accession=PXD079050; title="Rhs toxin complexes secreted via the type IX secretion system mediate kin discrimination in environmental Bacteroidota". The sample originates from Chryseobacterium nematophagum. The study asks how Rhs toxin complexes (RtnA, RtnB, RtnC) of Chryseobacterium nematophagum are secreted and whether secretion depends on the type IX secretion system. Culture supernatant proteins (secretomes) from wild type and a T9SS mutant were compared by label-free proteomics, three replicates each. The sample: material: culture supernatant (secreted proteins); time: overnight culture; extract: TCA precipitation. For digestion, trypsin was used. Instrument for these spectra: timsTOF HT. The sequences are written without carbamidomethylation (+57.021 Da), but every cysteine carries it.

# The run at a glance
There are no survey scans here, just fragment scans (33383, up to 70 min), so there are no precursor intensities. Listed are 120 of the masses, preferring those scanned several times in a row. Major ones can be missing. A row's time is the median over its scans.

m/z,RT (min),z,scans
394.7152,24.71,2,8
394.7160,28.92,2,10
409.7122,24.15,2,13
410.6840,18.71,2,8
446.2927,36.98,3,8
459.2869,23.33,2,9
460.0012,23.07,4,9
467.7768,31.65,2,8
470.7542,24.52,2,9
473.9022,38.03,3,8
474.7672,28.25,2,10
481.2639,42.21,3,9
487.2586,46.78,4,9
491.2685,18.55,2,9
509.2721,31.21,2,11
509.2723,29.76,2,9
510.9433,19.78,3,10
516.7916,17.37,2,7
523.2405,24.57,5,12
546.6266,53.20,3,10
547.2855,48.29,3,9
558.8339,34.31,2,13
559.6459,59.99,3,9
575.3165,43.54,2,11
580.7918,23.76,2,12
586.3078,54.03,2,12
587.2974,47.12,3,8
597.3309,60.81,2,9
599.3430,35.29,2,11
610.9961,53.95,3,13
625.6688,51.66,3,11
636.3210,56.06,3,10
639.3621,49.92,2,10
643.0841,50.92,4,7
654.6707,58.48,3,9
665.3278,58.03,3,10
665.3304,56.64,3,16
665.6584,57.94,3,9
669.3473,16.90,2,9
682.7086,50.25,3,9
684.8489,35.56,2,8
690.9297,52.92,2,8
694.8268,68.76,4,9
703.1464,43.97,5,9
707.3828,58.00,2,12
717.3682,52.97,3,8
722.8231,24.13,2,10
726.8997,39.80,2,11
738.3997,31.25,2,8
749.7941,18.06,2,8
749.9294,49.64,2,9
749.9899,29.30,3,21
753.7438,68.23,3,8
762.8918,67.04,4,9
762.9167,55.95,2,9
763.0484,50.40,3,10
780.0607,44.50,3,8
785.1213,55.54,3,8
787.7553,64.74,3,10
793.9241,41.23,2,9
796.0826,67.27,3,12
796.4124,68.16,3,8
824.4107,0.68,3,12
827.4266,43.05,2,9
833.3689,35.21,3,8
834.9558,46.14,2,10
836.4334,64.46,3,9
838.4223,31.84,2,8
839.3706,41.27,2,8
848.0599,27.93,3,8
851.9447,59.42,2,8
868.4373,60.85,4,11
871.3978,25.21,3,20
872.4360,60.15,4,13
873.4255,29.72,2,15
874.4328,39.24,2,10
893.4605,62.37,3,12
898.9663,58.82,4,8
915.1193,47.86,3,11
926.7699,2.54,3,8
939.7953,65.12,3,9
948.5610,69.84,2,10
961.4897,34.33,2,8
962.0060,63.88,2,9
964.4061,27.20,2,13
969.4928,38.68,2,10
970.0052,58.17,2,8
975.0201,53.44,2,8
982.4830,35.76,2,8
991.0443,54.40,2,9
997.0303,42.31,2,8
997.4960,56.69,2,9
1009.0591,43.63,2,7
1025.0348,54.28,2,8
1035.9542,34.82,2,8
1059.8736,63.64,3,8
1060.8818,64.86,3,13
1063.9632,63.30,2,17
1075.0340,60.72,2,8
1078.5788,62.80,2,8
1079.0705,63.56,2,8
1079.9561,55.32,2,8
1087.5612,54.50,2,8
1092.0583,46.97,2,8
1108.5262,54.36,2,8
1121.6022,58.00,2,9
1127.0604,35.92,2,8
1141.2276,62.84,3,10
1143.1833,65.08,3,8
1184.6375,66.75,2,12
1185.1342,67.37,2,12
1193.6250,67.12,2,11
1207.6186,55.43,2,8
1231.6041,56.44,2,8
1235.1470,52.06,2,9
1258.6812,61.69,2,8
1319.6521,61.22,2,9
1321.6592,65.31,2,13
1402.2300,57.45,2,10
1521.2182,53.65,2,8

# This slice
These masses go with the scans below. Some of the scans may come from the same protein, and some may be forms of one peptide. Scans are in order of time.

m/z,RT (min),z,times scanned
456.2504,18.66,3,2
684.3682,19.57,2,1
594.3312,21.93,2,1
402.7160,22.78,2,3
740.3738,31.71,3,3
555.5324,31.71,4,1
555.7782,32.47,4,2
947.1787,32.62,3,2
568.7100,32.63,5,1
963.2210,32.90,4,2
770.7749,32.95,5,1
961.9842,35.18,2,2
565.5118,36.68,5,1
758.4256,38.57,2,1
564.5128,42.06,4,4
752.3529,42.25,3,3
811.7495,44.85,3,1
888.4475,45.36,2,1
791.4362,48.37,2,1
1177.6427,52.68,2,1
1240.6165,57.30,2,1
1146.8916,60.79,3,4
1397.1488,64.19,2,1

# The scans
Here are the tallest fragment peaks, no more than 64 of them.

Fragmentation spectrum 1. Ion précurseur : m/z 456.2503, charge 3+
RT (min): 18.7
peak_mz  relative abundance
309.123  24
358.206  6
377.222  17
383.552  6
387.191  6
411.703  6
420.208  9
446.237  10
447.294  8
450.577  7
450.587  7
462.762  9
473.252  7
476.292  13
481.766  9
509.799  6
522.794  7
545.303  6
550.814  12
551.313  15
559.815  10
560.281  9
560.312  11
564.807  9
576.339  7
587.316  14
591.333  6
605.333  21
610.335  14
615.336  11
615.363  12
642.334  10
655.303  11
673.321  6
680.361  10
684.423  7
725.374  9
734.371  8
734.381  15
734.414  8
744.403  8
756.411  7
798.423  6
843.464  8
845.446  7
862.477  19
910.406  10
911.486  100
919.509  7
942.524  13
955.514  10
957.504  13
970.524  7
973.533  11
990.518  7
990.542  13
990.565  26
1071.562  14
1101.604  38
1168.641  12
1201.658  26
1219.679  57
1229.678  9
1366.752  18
Peak annotations: 377.222 y3, 476.292 y4, 605.333 y5, 734.371 y6, 862.477 y7, 990.565 y8, 559.815 y9^2+, 1219.679 y10, 610.335 y10^2+, 446.237 b7^2+, 990.518 b8, 545.303 b9^2+, 587.316 y5-18, 845.446 y7-17, 973.533 y8-17, 1101.604 y9-17, 550.814 y9-18^2+, 1201.658 y10-18, 615.363 b5-18, 744.403 b6-18, 450.577 precursor-17^3+, 358.206 internal TQK, 551.313 y9-18^2+ isotope, 560.312 y9^2+ isotope
Match: FTQKKEEVVMK
Confidence in the match: 0.99

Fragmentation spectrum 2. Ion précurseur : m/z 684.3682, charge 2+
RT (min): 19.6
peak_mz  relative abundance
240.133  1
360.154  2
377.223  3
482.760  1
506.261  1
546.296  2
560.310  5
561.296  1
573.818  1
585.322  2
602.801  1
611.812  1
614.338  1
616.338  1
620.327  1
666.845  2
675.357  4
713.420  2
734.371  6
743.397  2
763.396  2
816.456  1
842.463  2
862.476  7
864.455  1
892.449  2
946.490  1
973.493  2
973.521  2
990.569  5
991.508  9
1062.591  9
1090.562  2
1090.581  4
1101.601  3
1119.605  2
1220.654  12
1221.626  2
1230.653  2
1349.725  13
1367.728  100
Compared with scan 1, this peptide measures about 0.99 Da heavier. The peaks in common include that scan's y3, y6, y7 and y8. Shifted by that mass, divided by the ion's charge: that scan's b8 to 991.508, y9^2+ to 560.310, y10 to 1220.654.
Peak annotations: 377.223 y3, 734.371 y6, 862.476 y7, 990.569 y8, 1119.605 y9, 560.310 y9^2+, 1220.654 y10, 506.261 b4, 763.396 b6, 892.449 b7, 991.508 b8, 1090.581 b9, 1221.626 b10, 973.521 y8-17, 1101.601 y9-18, 360.154 b3-18, 616.338 b5-18, 973.493 b8-18, 602.801 b10-17^2+, 1062.591 a9, 675.357 precursor-18^2+, 1367.728 precursor
Match: FTQ[Deamidated]KKEEVVMK
Confidence in the match: 0.99

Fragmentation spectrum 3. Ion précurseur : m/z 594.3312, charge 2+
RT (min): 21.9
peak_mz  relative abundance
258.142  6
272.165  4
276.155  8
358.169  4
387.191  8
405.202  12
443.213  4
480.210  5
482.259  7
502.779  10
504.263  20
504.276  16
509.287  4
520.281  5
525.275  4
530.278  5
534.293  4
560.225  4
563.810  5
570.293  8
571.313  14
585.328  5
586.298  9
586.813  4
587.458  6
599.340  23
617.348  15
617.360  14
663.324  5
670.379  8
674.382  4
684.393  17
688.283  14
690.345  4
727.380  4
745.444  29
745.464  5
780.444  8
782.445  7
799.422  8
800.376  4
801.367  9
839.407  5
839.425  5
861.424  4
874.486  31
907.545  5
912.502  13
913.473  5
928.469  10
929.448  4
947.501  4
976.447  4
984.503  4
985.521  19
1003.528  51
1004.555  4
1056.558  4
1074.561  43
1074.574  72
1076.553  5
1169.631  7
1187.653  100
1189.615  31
Peak annotations: 276.155 y2, 405.202 y3, 504.263 y4, 617.348 y5, 745.444 y6, 874.486 y7, 1003.528 y8, 1074.574 y9, 443.213 b4, 571.313 b5, 684.393 b6, 912.502 b8, 258.142 y2-18, 599.340 y5-18, 985.521 y8-18, 1056.558 y9-18, 585.328 precursor-18^2+, 1187.653 precursor
Match: IAEEKIVEEK
Confidence in the match: 0.99

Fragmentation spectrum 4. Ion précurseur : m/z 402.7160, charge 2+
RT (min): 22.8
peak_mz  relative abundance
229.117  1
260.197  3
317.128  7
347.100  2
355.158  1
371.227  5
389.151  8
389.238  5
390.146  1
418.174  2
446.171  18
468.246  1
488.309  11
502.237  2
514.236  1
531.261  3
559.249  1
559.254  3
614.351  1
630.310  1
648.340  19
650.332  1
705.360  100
Peak annotations: 260.197 y2, 389.238 y3, 488.309 y4, 648.340 y5, 705.360 y6, 317.128 b3, 371.227 y3-18, 229.117 internal VE, 389.151 internal CVE, 446.171 internal GCVE, 502.237 internal CVEI
Match: VGCVEIK
Confidence in the match: 0.99

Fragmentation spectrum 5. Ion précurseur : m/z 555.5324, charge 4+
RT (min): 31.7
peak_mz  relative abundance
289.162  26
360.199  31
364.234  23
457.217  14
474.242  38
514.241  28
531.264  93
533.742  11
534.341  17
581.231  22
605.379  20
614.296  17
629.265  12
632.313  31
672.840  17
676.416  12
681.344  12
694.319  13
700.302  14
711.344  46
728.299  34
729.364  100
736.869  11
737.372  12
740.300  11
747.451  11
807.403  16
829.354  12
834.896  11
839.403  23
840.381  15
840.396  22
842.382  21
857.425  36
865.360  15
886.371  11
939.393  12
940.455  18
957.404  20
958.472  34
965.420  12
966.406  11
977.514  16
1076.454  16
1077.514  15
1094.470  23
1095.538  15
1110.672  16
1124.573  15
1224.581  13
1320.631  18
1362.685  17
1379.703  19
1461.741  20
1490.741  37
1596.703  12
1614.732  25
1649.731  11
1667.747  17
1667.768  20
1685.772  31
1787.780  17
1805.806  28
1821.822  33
Peak annotations: 289.162 y3, 360.199 y4, 474.242 y5, 531.264 y6, 632.313 y7, 729.364 y8, 857.425 y9, 958.472 y10, 1095.538 y11, 1614.732 y16, 1685.772 y17, 534.341 b5, 605.379 b6, 676.416 b7, 747.451 b8, 977.514 b10, 1124.573 b11, 1362.685 b13, 1490.741 b14, 457.217 y5-17, 514.241 y6-17, 614.296 y7-18, 840.396 y9-17, 940.455 y10-18, 1077.514 y11-18, 1224.581 y12-18, 1596.703 y16-18, 1667.747 y17-18, 1805.806 y18-17, 672.840 b13-18^2+, 736.869 b14-18^2+, 364.234 internal IIH, 737.372 b14-18^2+ isotope
Match: GLIIHAAADDFHTQPTGNAGGR
Confidence in the match: 0.99

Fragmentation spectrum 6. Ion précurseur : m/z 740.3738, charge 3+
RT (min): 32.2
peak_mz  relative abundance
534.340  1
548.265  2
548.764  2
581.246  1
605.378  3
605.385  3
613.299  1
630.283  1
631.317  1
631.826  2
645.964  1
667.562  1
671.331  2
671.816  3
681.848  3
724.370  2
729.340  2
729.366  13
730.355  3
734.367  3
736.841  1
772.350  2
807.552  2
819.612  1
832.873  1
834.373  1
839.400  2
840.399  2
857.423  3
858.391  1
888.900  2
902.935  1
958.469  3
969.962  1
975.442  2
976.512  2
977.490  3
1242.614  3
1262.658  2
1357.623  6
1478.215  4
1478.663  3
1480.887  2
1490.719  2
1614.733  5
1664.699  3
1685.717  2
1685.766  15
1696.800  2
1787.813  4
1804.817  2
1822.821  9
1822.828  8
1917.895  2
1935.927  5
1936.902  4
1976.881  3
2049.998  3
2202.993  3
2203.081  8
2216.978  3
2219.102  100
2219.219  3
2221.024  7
The same neutral mass as scan 5, at another charge. Shared peaks include scan 5's b5, b6, b14, y8, y9, y10, y16 and y17.
Peak annotations: 729.366 y8, 857.423 y9, 958.469 y10, 548.265 y11^2+, 1242.614 y12, 1357.623 y13, 736.841 y14^2+, 772.350 y15^2+, 1614.733 y16, 1685.766 y17, 1822.821 y18, 1935.927 y19, 534.340 b5, 605.378 b6, 977.490 b10, 631.317 b12^2+, 681.848 b13^2+, 1490.719 b14, 839.400 y9-18, 840.399 y9-17, 613.299 y12-17^2+, 834.373 y17-18^2+, 1804.817 y18-18, 1917.895 y19-18, 734.367 precursor-18^3+, 2219.102 precursor, 548.764 y11^2+ isotope
Match: GLIIHAAADDFHTQPTGNAGGR
Confidence in the match: 0.99

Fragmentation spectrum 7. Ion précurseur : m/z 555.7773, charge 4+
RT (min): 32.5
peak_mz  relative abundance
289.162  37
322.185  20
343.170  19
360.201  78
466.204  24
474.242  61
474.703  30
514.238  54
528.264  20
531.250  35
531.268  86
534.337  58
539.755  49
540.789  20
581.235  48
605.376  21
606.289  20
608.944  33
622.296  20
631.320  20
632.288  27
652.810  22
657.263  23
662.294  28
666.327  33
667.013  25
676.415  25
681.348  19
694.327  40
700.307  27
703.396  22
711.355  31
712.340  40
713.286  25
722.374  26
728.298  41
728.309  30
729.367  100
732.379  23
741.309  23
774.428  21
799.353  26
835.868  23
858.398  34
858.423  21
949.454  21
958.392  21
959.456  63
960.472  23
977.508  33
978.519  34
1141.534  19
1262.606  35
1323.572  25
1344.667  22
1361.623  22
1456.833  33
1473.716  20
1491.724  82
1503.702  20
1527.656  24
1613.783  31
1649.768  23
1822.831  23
Against scan 5, this peptide measures about 0.98 Da heavier. Recurring here: that scan's b6, b7, b10, y3, y4, y5, y6 and y8. Shifted by that mass: scan 5's b14 to 1491.724, y9 to 858.398, y10 to 959.456.
Peak annotations: 289.162 y3, 360.201 y4, 474.242 y5, 531.268 y6, 729.367 y8, 858.398 y9, 959.456 y10, 622.296 y12^2+, 534.337 b5, 605.376 b6, 676.415 b7, 977.508 b10, 631.320 b12^2+, 1491.724 b14, 343.170 y4-17, 514.238 y6-17, 711.355 y8-18, 712.340 y8-17, 539.755 y11-18^2+, 728.309 y14-18^2+, 1527.656 y15-17, 799.353 y16-18^2+, 1344.667 b13-18, 1473.716 b14-18, 978.519 b10 isotope
Match: GLIIHAAADDFHTQ[Deamidated]PTGNAGGR
Confidence in the match: 0.98

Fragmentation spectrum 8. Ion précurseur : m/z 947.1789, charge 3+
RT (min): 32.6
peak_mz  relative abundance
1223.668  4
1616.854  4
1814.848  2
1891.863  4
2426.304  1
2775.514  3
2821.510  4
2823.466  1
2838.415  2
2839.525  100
Peak annotations: 1223.668 y11, 1616.854 b14, 2839.525 precursor
Match: KEEVVM[Oxidation]KLDVTNLTPGVHAVHIHEK
Confidence in the match: 0.60

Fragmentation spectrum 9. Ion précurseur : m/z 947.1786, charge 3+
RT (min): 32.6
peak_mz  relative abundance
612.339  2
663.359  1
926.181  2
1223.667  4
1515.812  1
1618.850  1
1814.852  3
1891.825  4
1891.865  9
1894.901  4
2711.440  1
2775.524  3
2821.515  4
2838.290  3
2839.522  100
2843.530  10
Peak annotations: 663.359 y5, 1223.667 y11, 612.339 y11^2+, 2711.440 y24, 1515.812 b13, 2839.522 precursor
Match: KEEVVM[Oxidation]KLDVTNLTPGVHAVHIHEK
Confidence in the match: 0.60

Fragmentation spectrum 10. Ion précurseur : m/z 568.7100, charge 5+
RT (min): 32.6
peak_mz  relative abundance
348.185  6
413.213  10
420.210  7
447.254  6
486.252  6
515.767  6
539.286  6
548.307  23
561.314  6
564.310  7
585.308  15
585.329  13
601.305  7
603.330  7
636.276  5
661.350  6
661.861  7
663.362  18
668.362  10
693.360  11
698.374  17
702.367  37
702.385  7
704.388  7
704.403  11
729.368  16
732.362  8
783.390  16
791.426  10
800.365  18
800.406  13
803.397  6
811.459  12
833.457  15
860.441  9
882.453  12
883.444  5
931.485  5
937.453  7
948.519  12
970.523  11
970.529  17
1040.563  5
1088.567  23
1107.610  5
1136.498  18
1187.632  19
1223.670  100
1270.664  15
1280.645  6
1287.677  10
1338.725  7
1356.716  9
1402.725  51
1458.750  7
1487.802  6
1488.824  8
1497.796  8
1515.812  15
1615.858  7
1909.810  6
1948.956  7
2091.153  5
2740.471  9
Peak annotations: 413.213 y3, 663.362 y5, 833.457 y7, 970.523 y8, 1223.670 y11, 486.252 b4, 585.329 b5, 732.362 b6, 860.441 b7, 1088.567 b9, 1187.632 b10, 1402.725 b12, 1515.812 b13, 693.360 b19^3+, 603.330 y11-18^2+, 2091.153 y19-17, 668.362 b6-64, 585.308 b10-18^2+, 1270.664 b11-18, 1338.725 b12-64, 1497.796 b13-18, 800.406 b14-17^2+, 561.314 internal PGVHAV
Match: KEEVVM[Oxidation]KLDVTNLTPGVHAVHIHEK
Confidence in the match: 0.99

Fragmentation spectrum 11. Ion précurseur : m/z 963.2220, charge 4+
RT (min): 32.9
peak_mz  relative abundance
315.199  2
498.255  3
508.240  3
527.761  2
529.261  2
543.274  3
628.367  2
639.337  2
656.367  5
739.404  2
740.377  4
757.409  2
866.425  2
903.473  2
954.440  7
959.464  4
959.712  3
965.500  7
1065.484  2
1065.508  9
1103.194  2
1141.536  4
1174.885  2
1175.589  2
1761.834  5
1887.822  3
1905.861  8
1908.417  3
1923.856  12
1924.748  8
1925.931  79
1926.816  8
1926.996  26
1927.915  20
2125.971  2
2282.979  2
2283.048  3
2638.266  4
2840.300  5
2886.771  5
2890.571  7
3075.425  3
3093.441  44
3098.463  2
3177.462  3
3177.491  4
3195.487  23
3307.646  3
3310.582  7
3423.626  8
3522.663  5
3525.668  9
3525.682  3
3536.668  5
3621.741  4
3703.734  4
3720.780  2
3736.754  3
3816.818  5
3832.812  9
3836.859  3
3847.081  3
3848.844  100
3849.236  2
Peak annotations: 315.199 y3, 866.425 y8, 527.761 y10^2+, 2282.979 y22, 2840.300 y27, 3093.441 y30, 1065.508 y31^3+, 1103.194 y32^3+, 3522.663 y34, 1761.834 y34^2+, 1174.885 y34^3+, 3621.741 y35, 3736.754 y36, 543.274 b5, 656.367 b6, 757.409 b7, 2638.266 b25, 3098.463 b31, 3703.734 b36, 3075.425 y30-18, 3177.462 y31-17, 639.337 b6-17, 739.404 b7-18, 740.377 b7-17, 628.367 a6
Match: LDVTNLTPGVHAVHIHEKGDCSAADGTSTGGHWNPAK
Confidence in the match: 0.90

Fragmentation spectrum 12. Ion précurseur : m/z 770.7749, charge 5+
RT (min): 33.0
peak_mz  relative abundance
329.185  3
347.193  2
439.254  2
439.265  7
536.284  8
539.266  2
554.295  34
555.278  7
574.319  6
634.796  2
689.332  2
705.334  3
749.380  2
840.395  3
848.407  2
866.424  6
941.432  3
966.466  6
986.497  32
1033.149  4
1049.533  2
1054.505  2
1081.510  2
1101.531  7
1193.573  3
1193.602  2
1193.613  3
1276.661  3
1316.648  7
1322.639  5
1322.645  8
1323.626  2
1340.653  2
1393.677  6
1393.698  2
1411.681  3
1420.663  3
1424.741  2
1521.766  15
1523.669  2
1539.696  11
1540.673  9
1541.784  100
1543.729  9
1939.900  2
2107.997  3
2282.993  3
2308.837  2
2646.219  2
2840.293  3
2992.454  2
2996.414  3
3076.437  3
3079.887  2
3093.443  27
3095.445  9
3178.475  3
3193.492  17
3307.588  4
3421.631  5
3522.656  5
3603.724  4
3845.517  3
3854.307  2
Same neutral mass as scan 11, at another charge and at about the same time. The peaks in common include scan 11's y8, y22, y27, y30 and y34.
Peak annotations: 866.424 y8, 1054.505 y10, 2282.993 y22, 2840.293 y27, 1420.663 y27^2+, 2996.414 y29, 3093.443 y30, 3307.588 y32, 3522.656 y34, 574.319 b11^2+, 3421.631 b33, 1539.696 y16-17, 3076.437 y30-17, 3603.724 y35-18
Match: LDVTNLTPGVHAVHIHEKGDCSAADGTSTGGHWNPAK
Confidence in the match: 0.90

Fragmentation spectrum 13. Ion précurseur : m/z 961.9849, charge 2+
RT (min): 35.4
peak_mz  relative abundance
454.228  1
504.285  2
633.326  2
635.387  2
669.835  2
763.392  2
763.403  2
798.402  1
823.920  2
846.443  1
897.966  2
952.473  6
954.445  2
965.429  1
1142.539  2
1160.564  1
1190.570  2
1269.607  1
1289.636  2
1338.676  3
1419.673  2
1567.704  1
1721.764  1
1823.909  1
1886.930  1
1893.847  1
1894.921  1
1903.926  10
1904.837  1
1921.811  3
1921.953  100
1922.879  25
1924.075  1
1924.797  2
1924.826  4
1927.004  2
Peak annotations: none
Match: none found

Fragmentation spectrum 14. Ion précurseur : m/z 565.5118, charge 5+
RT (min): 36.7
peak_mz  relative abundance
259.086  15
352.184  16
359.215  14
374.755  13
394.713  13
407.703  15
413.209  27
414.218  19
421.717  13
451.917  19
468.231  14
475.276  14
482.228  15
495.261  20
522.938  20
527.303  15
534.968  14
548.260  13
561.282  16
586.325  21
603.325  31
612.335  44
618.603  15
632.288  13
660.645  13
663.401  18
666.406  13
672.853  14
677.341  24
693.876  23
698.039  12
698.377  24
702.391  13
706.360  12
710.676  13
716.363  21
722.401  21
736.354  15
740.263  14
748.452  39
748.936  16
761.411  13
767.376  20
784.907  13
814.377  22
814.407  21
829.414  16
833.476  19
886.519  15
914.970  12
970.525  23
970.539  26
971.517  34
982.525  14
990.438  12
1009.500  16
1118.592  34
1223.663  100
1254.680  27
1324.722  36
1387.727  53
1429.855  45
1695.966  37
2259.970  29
Compared with scan 10, this peptide measures about 15.99 Da lighter. The peaks in common include that scan's y3, y7, y8 and y11. Moved by the same mass: that scan's b6 to 716.363.
Peak annotations: 413.209 y3, 833.476 y7, 970.525 y8, 1223.663 y11, 612.335 y11^2+, 1324.722 y12, 716.363 b6, 586.325 b10^2+, 693.876 b12^2+, 603.325 y11-18^2+, 414.218 b7-17^2+, 1254.680 b11-18, 359.215 internal VMK
Match: KEEVVMKLDVTNLTPGVHAVHIHEK
Confidence in the match: 0.90

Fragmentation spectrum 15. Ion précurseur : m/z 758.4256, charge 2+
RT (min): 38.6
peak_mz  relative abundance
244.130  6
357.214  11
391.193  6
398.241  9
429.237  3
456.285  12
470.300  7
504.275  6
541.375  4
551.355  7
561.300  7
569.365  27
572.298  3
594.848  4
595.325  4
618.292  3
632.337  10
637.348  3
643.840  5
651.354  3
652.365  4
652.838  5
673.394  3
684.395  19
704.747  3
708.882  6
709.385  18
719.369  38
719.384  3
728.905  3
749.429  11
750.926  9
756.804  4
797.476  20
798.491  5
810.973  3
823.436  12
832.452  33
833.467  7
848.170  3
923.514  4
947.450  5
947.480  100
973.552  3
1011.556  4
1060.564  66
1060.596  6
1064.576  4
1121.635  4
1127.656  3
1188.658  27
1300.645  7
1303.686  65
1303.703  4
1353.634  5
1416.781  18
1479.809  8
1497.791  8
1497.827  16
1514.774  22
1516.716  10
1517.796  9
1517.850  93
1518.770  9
Peak annotations: 391.193 y3, 504.275 y4, 632.337 y5, 719.369 y6, 832.452 y7, 947.480 y8, 1060.564 y9, 1188.658 y10, 1303.686 y11, 1416.781 y12, 708.882 y12^2+, 456.285 b4, 569.365 b5, 684.395 b6, 797.476 b7, 551.355 b5-18, 541.375 a5, 244.130 internal DK, 357.214 internal LDK, 429.237 internal IDLS, 470.300 internal LDKI
Match: VLDKIDLSQIESR
Confidence in the match: 0.99

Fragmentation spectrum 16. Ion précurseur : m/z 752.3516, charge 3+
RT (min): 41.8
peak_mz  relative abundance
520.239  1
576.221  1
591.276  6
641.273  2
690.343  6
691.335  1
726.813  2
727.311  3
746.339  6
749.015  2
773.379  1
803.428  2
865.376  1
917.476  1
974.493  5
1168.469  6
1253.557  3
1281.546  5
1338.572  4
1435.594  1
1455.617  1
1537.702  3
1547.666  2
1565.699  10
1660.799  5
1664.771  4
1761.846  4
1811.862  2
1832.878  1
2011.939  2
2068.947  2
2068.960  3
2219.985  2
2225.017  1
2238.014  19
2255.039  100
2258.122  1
Peak annotations: 520.239 y5, 591.276 y6, 690.343 y7, 803.428 y8, 917.476 y9, 974.493 y10, 1811.862 y17, 2011.939 y19, 2068.947 y20, 865.376 b7, 1168.469 b10, 1281.546 b11, 641.273 b11^2+, 1338.572 b12, 726.813 b13^2+, 1565.699 b14, 1664.771 b15, 1435.594 b13-17, 1253.557 a11, 1537.702 a14, 746.339 precursor-18^3+, 2255.039 precursor, 727.311 b13^2+ isotope
Match: WGAEHFHMGDIGNLVADNSGK
Confidence in the match: 0.99

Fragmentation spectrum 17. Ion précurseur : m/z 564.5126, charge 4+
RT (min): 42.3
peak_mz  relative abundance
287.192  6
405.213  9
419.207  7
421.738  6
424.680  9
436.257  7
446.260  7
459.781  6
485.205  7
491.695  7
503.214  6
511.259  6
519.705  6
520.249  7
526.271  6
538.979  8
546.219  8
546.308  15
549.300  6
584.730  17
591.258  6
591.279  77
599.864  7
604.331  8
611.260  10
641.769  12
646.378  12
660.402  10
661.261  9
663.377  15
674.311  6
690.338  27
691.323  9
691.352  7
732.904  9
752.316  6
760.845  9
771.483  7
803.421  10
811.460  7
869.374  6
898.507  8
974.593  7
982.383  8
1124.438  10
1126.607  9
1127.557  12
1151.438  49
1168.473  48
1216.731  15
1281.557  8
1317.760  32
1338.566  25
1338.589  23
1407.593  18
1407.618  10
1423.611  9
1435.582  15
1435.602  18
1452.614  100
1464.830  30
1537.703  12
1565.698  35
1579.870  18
Same neutral mass as scan 16, at another charge and at about the same time. Shared peaks include scan 16's b10, b11, b12, b14, y6, y7 and y8.
Peak annotations: 405.213 y4, 591.279 y6, 690.338 y7, 803.421 y8, 1168.473 b10, 584.730 b10^2+, 1281.557 b11, 1338.566 b12, 1452.614 b13, 1565.698 b14, 503.214 y5-17, 1435.582 b13-17, 1537.703 a14
Match: WGAEHFHMGDIGNLVADNSGK
Confidence in the match: 0.90

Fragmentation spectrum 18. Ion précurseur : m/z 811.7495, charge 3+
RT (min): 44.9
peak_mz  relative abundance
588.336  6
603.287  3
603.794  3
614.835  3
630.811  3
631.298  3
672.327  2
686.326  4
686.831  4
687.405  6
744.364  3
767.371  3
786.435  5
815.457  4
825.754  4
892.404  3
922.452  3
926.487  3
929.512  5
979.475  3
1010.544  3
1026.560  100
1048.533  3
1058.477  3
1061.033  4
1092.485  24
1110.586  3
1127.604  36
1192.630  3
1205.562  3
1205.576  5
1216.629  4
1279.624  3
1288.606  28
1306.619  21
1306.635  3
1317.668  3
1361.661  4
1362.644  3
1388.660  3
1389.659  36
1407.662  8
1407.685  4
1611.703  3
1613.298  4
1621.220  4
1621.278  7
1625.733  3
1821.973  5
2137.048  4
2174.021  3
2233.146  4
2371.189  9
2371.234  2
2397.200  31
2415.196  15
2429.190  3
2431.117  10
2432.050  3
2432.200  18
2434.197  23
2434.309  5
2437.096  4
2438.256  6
Peak annotations: 588.336 y5, 687.405 y6, 815.457 y7, 929.512 y8, 1026.560 y9, 1127.604 y10, 614.835 y11^2+, 2233.146 y20, 1092.485 b10, 1205.562 b11, 603.287 b11^2+, 1306.619 b12, 1407.662 b13, 2174.021 b20, 1110.586 y10-17, 1288.606 b12-18, 1389.659 b13-18, 603.794 b11^2+ isotope
Match: AELTDKGFDDLTTPNQVEQALK
Confidence in the match: 0.90

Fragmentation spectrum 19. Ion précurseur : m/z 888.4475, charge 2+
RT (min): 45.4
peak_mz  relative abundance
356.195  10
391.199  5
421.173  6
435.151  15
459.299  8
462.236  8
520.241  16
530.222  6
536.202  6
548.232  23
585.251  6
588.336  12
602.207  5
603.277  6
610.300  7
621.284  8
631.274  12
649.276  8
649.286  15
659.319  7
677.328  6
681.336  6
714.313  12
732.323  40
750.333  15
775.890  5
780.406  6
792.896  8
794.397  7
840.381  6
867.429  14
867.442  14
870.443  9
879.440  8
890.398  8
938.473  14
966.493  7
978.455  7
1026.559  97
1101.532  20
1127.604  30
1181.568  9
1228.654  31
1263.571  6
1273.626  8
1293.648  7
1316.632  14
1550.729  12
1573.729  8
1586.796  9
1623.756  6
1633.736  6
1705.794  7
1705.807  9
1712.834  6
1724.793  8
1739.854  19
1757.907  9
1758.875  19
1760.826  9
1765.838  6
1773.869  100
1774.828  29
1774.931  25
Relative to scan 18, this peptide measures about 657.35 Da lighter. Shared peaks include that scan's y5, y9 and y10. Moved by the same mass: scan 18's b12 to 649.286 (b6 here), b13 to 750.333 (b7 here).
Peak annotations: 459.299 y4, 588.336 y5, 1026.559 y9, 1127.604 y10, 1228.654 y11, 435.151 b4, 548.232 b5, 649.286 b6, 750.333 b7, 530.222 b5-18, 631.274 b6-18, 732.323 b7-18, 520.241 a5, 879.440 precursor-18^2+
Match: GFDDLTTPNQVEQALK
Confidence in the match: 0.90

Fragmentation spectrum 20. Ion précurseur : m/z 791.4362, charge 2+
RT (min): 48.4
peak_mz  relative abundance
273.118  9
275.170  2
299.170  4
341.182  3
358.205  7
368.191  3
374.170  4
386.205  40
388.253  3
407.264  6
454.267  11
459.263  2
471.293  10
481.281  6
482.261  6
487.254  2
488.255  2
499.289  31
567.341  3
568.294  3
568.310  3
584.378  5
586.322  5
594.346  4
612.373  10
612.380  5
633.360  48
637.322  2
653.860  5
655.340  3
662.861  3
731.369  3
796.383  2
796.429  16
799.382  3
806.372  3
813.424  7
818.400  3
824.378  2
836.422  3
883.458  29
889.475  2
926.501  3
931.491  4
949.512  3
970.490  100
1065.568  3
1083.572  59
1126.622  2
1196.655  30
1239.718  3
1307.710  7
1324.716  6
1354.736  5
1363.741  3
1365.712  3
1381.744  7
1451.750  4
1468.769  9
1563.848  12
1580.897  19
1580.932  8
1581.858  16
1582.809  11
Peak annotations: 407.264 y3, 633.360 y5, 796.429 y6, 883.458 y7, 970.490 y8, 1083.572 y9, 1196.655 y10, 1324.716 y11, 662.861 y11^2+, 1381.744 y12, 1468.769 y13, 386.205 b4, 499.289 b5, 612.373 b6, 1065.568 y9-18, 653.860 y11-18^2+, 1451.750 y13-17, 368.191 b4-18, 481.281 b5-18, 482.261 b5-17, 931.491 b9-18, 471.293 a5, 584.378 a6, 1581.858 precursor, 273.118 internal SGQ, 299.170 internal GQL, 374.170 internal PEF, 487.254 internal PEFI
Match: ISGQLLSSYPEFIK
Confidence in the match: 0.99

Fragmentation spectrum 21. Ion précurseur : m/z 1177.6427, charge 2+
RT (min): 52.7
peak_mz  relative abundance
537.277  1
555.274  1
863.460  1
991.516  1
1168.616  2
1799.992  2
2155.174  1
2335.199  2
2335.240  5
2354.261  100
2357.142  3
Peak annotations: 863.460 y8, 991.516 y10, 1799.992 y18, 555.274 b6, 537.277 b6-18, 1168.616 precursor-18^2+, 2354.261 precursor
Match: EAGPSIPVTILGLDGAPTAGDKFK
Confidence in the match: 0.60

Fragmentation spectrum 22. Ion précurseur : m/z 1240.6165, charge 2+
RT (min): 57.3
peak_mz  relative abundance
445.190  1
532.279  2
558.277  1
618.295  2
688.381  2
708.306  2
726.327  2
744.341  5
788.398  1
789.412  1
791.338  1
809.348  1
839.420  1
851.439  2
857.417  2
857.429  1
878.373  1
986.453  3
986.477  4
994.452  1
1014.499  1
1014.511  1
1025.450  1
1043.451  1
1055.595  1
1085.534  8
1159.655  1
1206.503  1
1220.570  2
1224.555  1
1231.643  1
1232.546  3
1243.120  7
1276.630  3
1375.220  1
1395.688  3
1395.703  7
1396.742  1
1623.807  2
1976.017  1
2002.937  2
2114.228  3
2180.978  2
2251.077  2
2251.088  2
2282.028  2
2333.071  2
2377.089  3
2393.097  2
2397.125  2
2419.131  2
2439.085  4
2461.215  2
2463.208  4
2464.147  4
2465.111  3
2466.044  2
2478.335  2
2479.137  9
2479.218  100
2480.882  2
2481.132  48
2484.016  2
Peak annotations: 532.279 y4, 688.381 y6, 851.439 y7, 1014.499 y8, 1623.807 y14, 445.190 b4, 558.277 b5, 744.341 b7, 857.429 b8, 986.477 b9, 1085.534 b10, 1395.703 b13, 726.327 b7-18, 839.420 b8-18
Match: ESDLLGELEVPVNAYYGVQTQR
Confidence in the match: 0.90

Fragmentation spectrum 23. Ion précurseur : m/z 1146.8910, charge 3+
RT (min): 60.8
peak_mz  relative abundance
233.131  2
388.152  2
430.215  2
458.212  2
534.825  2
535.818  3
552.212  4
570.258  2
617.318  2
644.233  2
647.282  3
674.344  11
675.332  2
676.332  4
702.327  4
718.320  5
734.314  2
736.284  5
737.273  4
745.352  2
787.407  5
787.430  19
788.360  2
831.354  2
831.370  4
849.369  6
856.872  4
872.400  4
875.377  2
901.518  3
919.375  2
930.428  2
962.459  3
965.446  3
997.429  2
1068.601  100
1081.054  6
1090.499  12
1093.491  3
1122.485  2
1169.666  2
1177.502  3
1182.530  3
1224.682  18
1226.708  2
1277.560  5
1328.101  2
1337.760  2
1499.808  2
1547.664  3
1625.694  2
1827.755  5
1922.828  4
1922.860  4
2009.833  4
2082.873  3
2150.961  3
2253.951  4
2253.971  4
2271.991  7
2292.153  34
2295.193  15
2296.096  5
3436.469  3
Peak annotations: none
Match: unidentified
A peptide near this m/z would explain some peaks: MIPCSLM[Oxidation]LEGEYGQSDICLGVPAIIGANGVEK, charge 3, m/z 1146.56; its peaks: 674.344 y7, 702.327 b6, 787.430 y8, 849.369 b7, 1068.601 y11, 1277.560 b11, 1625.694 b14, 1827.755 b16

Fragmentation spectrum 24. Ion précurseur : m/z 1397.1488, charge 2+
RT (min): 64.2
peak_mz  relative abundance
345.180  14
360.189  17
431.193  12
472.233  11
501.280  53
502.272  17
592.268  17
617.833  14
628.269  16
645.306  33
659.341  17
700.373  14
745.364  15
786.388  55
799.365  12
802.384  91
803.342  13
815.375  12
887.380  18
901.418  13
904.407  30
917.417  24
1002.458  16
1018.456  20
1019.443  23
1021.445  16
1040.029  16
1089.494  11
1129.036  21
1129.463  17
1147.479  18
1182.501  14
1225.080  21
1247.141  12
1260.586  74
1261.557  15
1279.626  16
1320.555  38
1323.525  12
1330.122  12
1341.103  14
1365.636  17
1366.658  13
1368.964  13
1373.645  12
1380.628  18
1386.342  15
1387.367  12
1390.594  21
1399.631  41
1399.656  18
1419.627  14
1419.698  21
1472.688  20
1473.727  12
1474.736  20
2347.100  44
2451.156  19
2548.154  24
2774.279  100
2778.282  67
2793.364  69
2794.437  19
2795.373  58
Peak annotations: none
Match: not identified
A peptide near this m/z would explain some peaks: NMVTGAAQMDGAILVCAATDGPM[Oxidation]PQTR, charge 2, m/z 1396.65; its peaks: 501.280 y4, 645.306 b7, 745.364 y6, 802.384 y7, 904.407 b9, 917.417 y8, 1018.456 y9, 1089.494 y10, 1147.479 b12, 1419.627 y13

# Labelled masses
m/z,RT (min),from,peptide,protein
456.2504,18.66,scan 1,FTQKKEEVVMK,Superoxide dismutase family protein (A0A3M7TDQ3)
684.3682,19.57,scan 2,FTQ[Deamidated]KKEEVVMK,Superoxide dismutase family protein (A0A3M7TDQ3)
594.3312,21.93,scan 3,IAEEKIVEEK,infB
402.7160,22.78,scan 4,VGCVEIK,Superoxide dismutase family protein (A0A3M7TDQ3)
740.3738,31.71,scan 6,GLIIHAAADDFHTQPTGNAGGR,Superoxide dismutase family protein (A0A3M7TDQ3)
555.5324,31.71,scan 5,GLIIHAAADDFHTQPTGNAGGR,Superoxide dismutase family protein (A0A3M7TDQ3)
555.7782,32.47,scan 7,GLIIHAAADDFHTQ[Deamidated]PTGNAGGR,Superoxide dismutase family protein (A0A3M7TDQ3)
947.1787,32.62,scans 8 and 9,KEEVVM[Oxidation]KLDVTNLTPGVHAVHIHEK (uncertain),"Superoxide dismutase family protein (A0A3M7TDQ3), if the peptide is right"
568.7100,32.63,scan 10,KEEVVM[Oxidation]KLDVTNLTPGVHAVHIHEK,Superoxide dismutase family protein (A0A3M7TDQ3)
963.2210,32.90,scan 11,LDVTNLTPGVHAVHIHEKGDCSAADGTSTGGHWNPAK,Superoxide dismutase family protein (A0A3M7TDQ3)
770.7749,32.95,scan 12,LDVTNLTPGVHAVHIHEKGDCSAADGTSTGGHWNPAK,Superoxide dismutase family protein (A0A3M7TDQ3)
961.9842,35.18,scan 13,unknown,-
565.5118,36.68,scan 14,KEEVVMKLDVTNLTPGVHAVHIHEK,Superoxide dismutase family protein (A0A3M7TDQ3)
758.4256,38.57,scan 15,VLDKIDLSQIESR,infB
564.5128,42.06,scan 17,WGAEHFHMGDIGNLVADNSGK,Superoxide dismutase family protein (A0A3M7TDQ3)
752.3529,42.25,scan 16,WGAEHFHMGDIGNLVADNSGK,Superoxide dismutase family protein (A0A3M7TDQ3)
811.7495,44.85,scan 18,AELTDKGFDDLTTPNQVEQALK,BrxA/BrxB family bacilliredoxin (A0A3M7LGQ2)
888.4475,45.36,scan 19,GFDDLTTPNQVEQALK,BrxA/BrxB family bacilliredoxin (A0A3M7LGQ2)
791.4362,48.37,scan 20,ISGQLLSSYPEFIK,aspA
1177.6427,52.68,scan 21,EAGPSIPVTILGLDGAPTAGDKFK (uncertain),"infB, if the peptide is right"
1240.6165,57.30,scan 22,ESDLLGELEVPVNAYYGVQTQR,aspA
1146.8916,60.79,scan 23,unknown,-
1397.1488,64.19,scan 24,unknown,-

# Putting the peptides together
- Scans 1, 2, 4, 5, 6, 7, 10, 11, 12, 14, 16 and 17: 6 peptides of Superoxide dismutase family protein (D1631_03185, A0A3M7TDQ3). These scans cover residues 41-88, 94-114 and 139-167 of its 167 residues. Scans 8 and 9 may belong here too.
- Scans 3 and 15: 2 peptides of Translation initiation factor IF-2 (infB, A0A3M7TCL1). These scans cover residues 144-156 and 171-180 of its 988 residues. Scan 21 may belong here too.
- Scans 18 and 19: 2 peptides of BrxA/BrxB family bacilliredoxin (D1632_01705, A0A3M7LGQ2). These scans cover residues 12-33 of its 136 residues.
- Scans 20 and 22: 2 peptides of Aspartate ammonia-lyase (aspA, A0A3M7L7V0). These scans cover residues 7-28 and 35-48 of its 466 residues.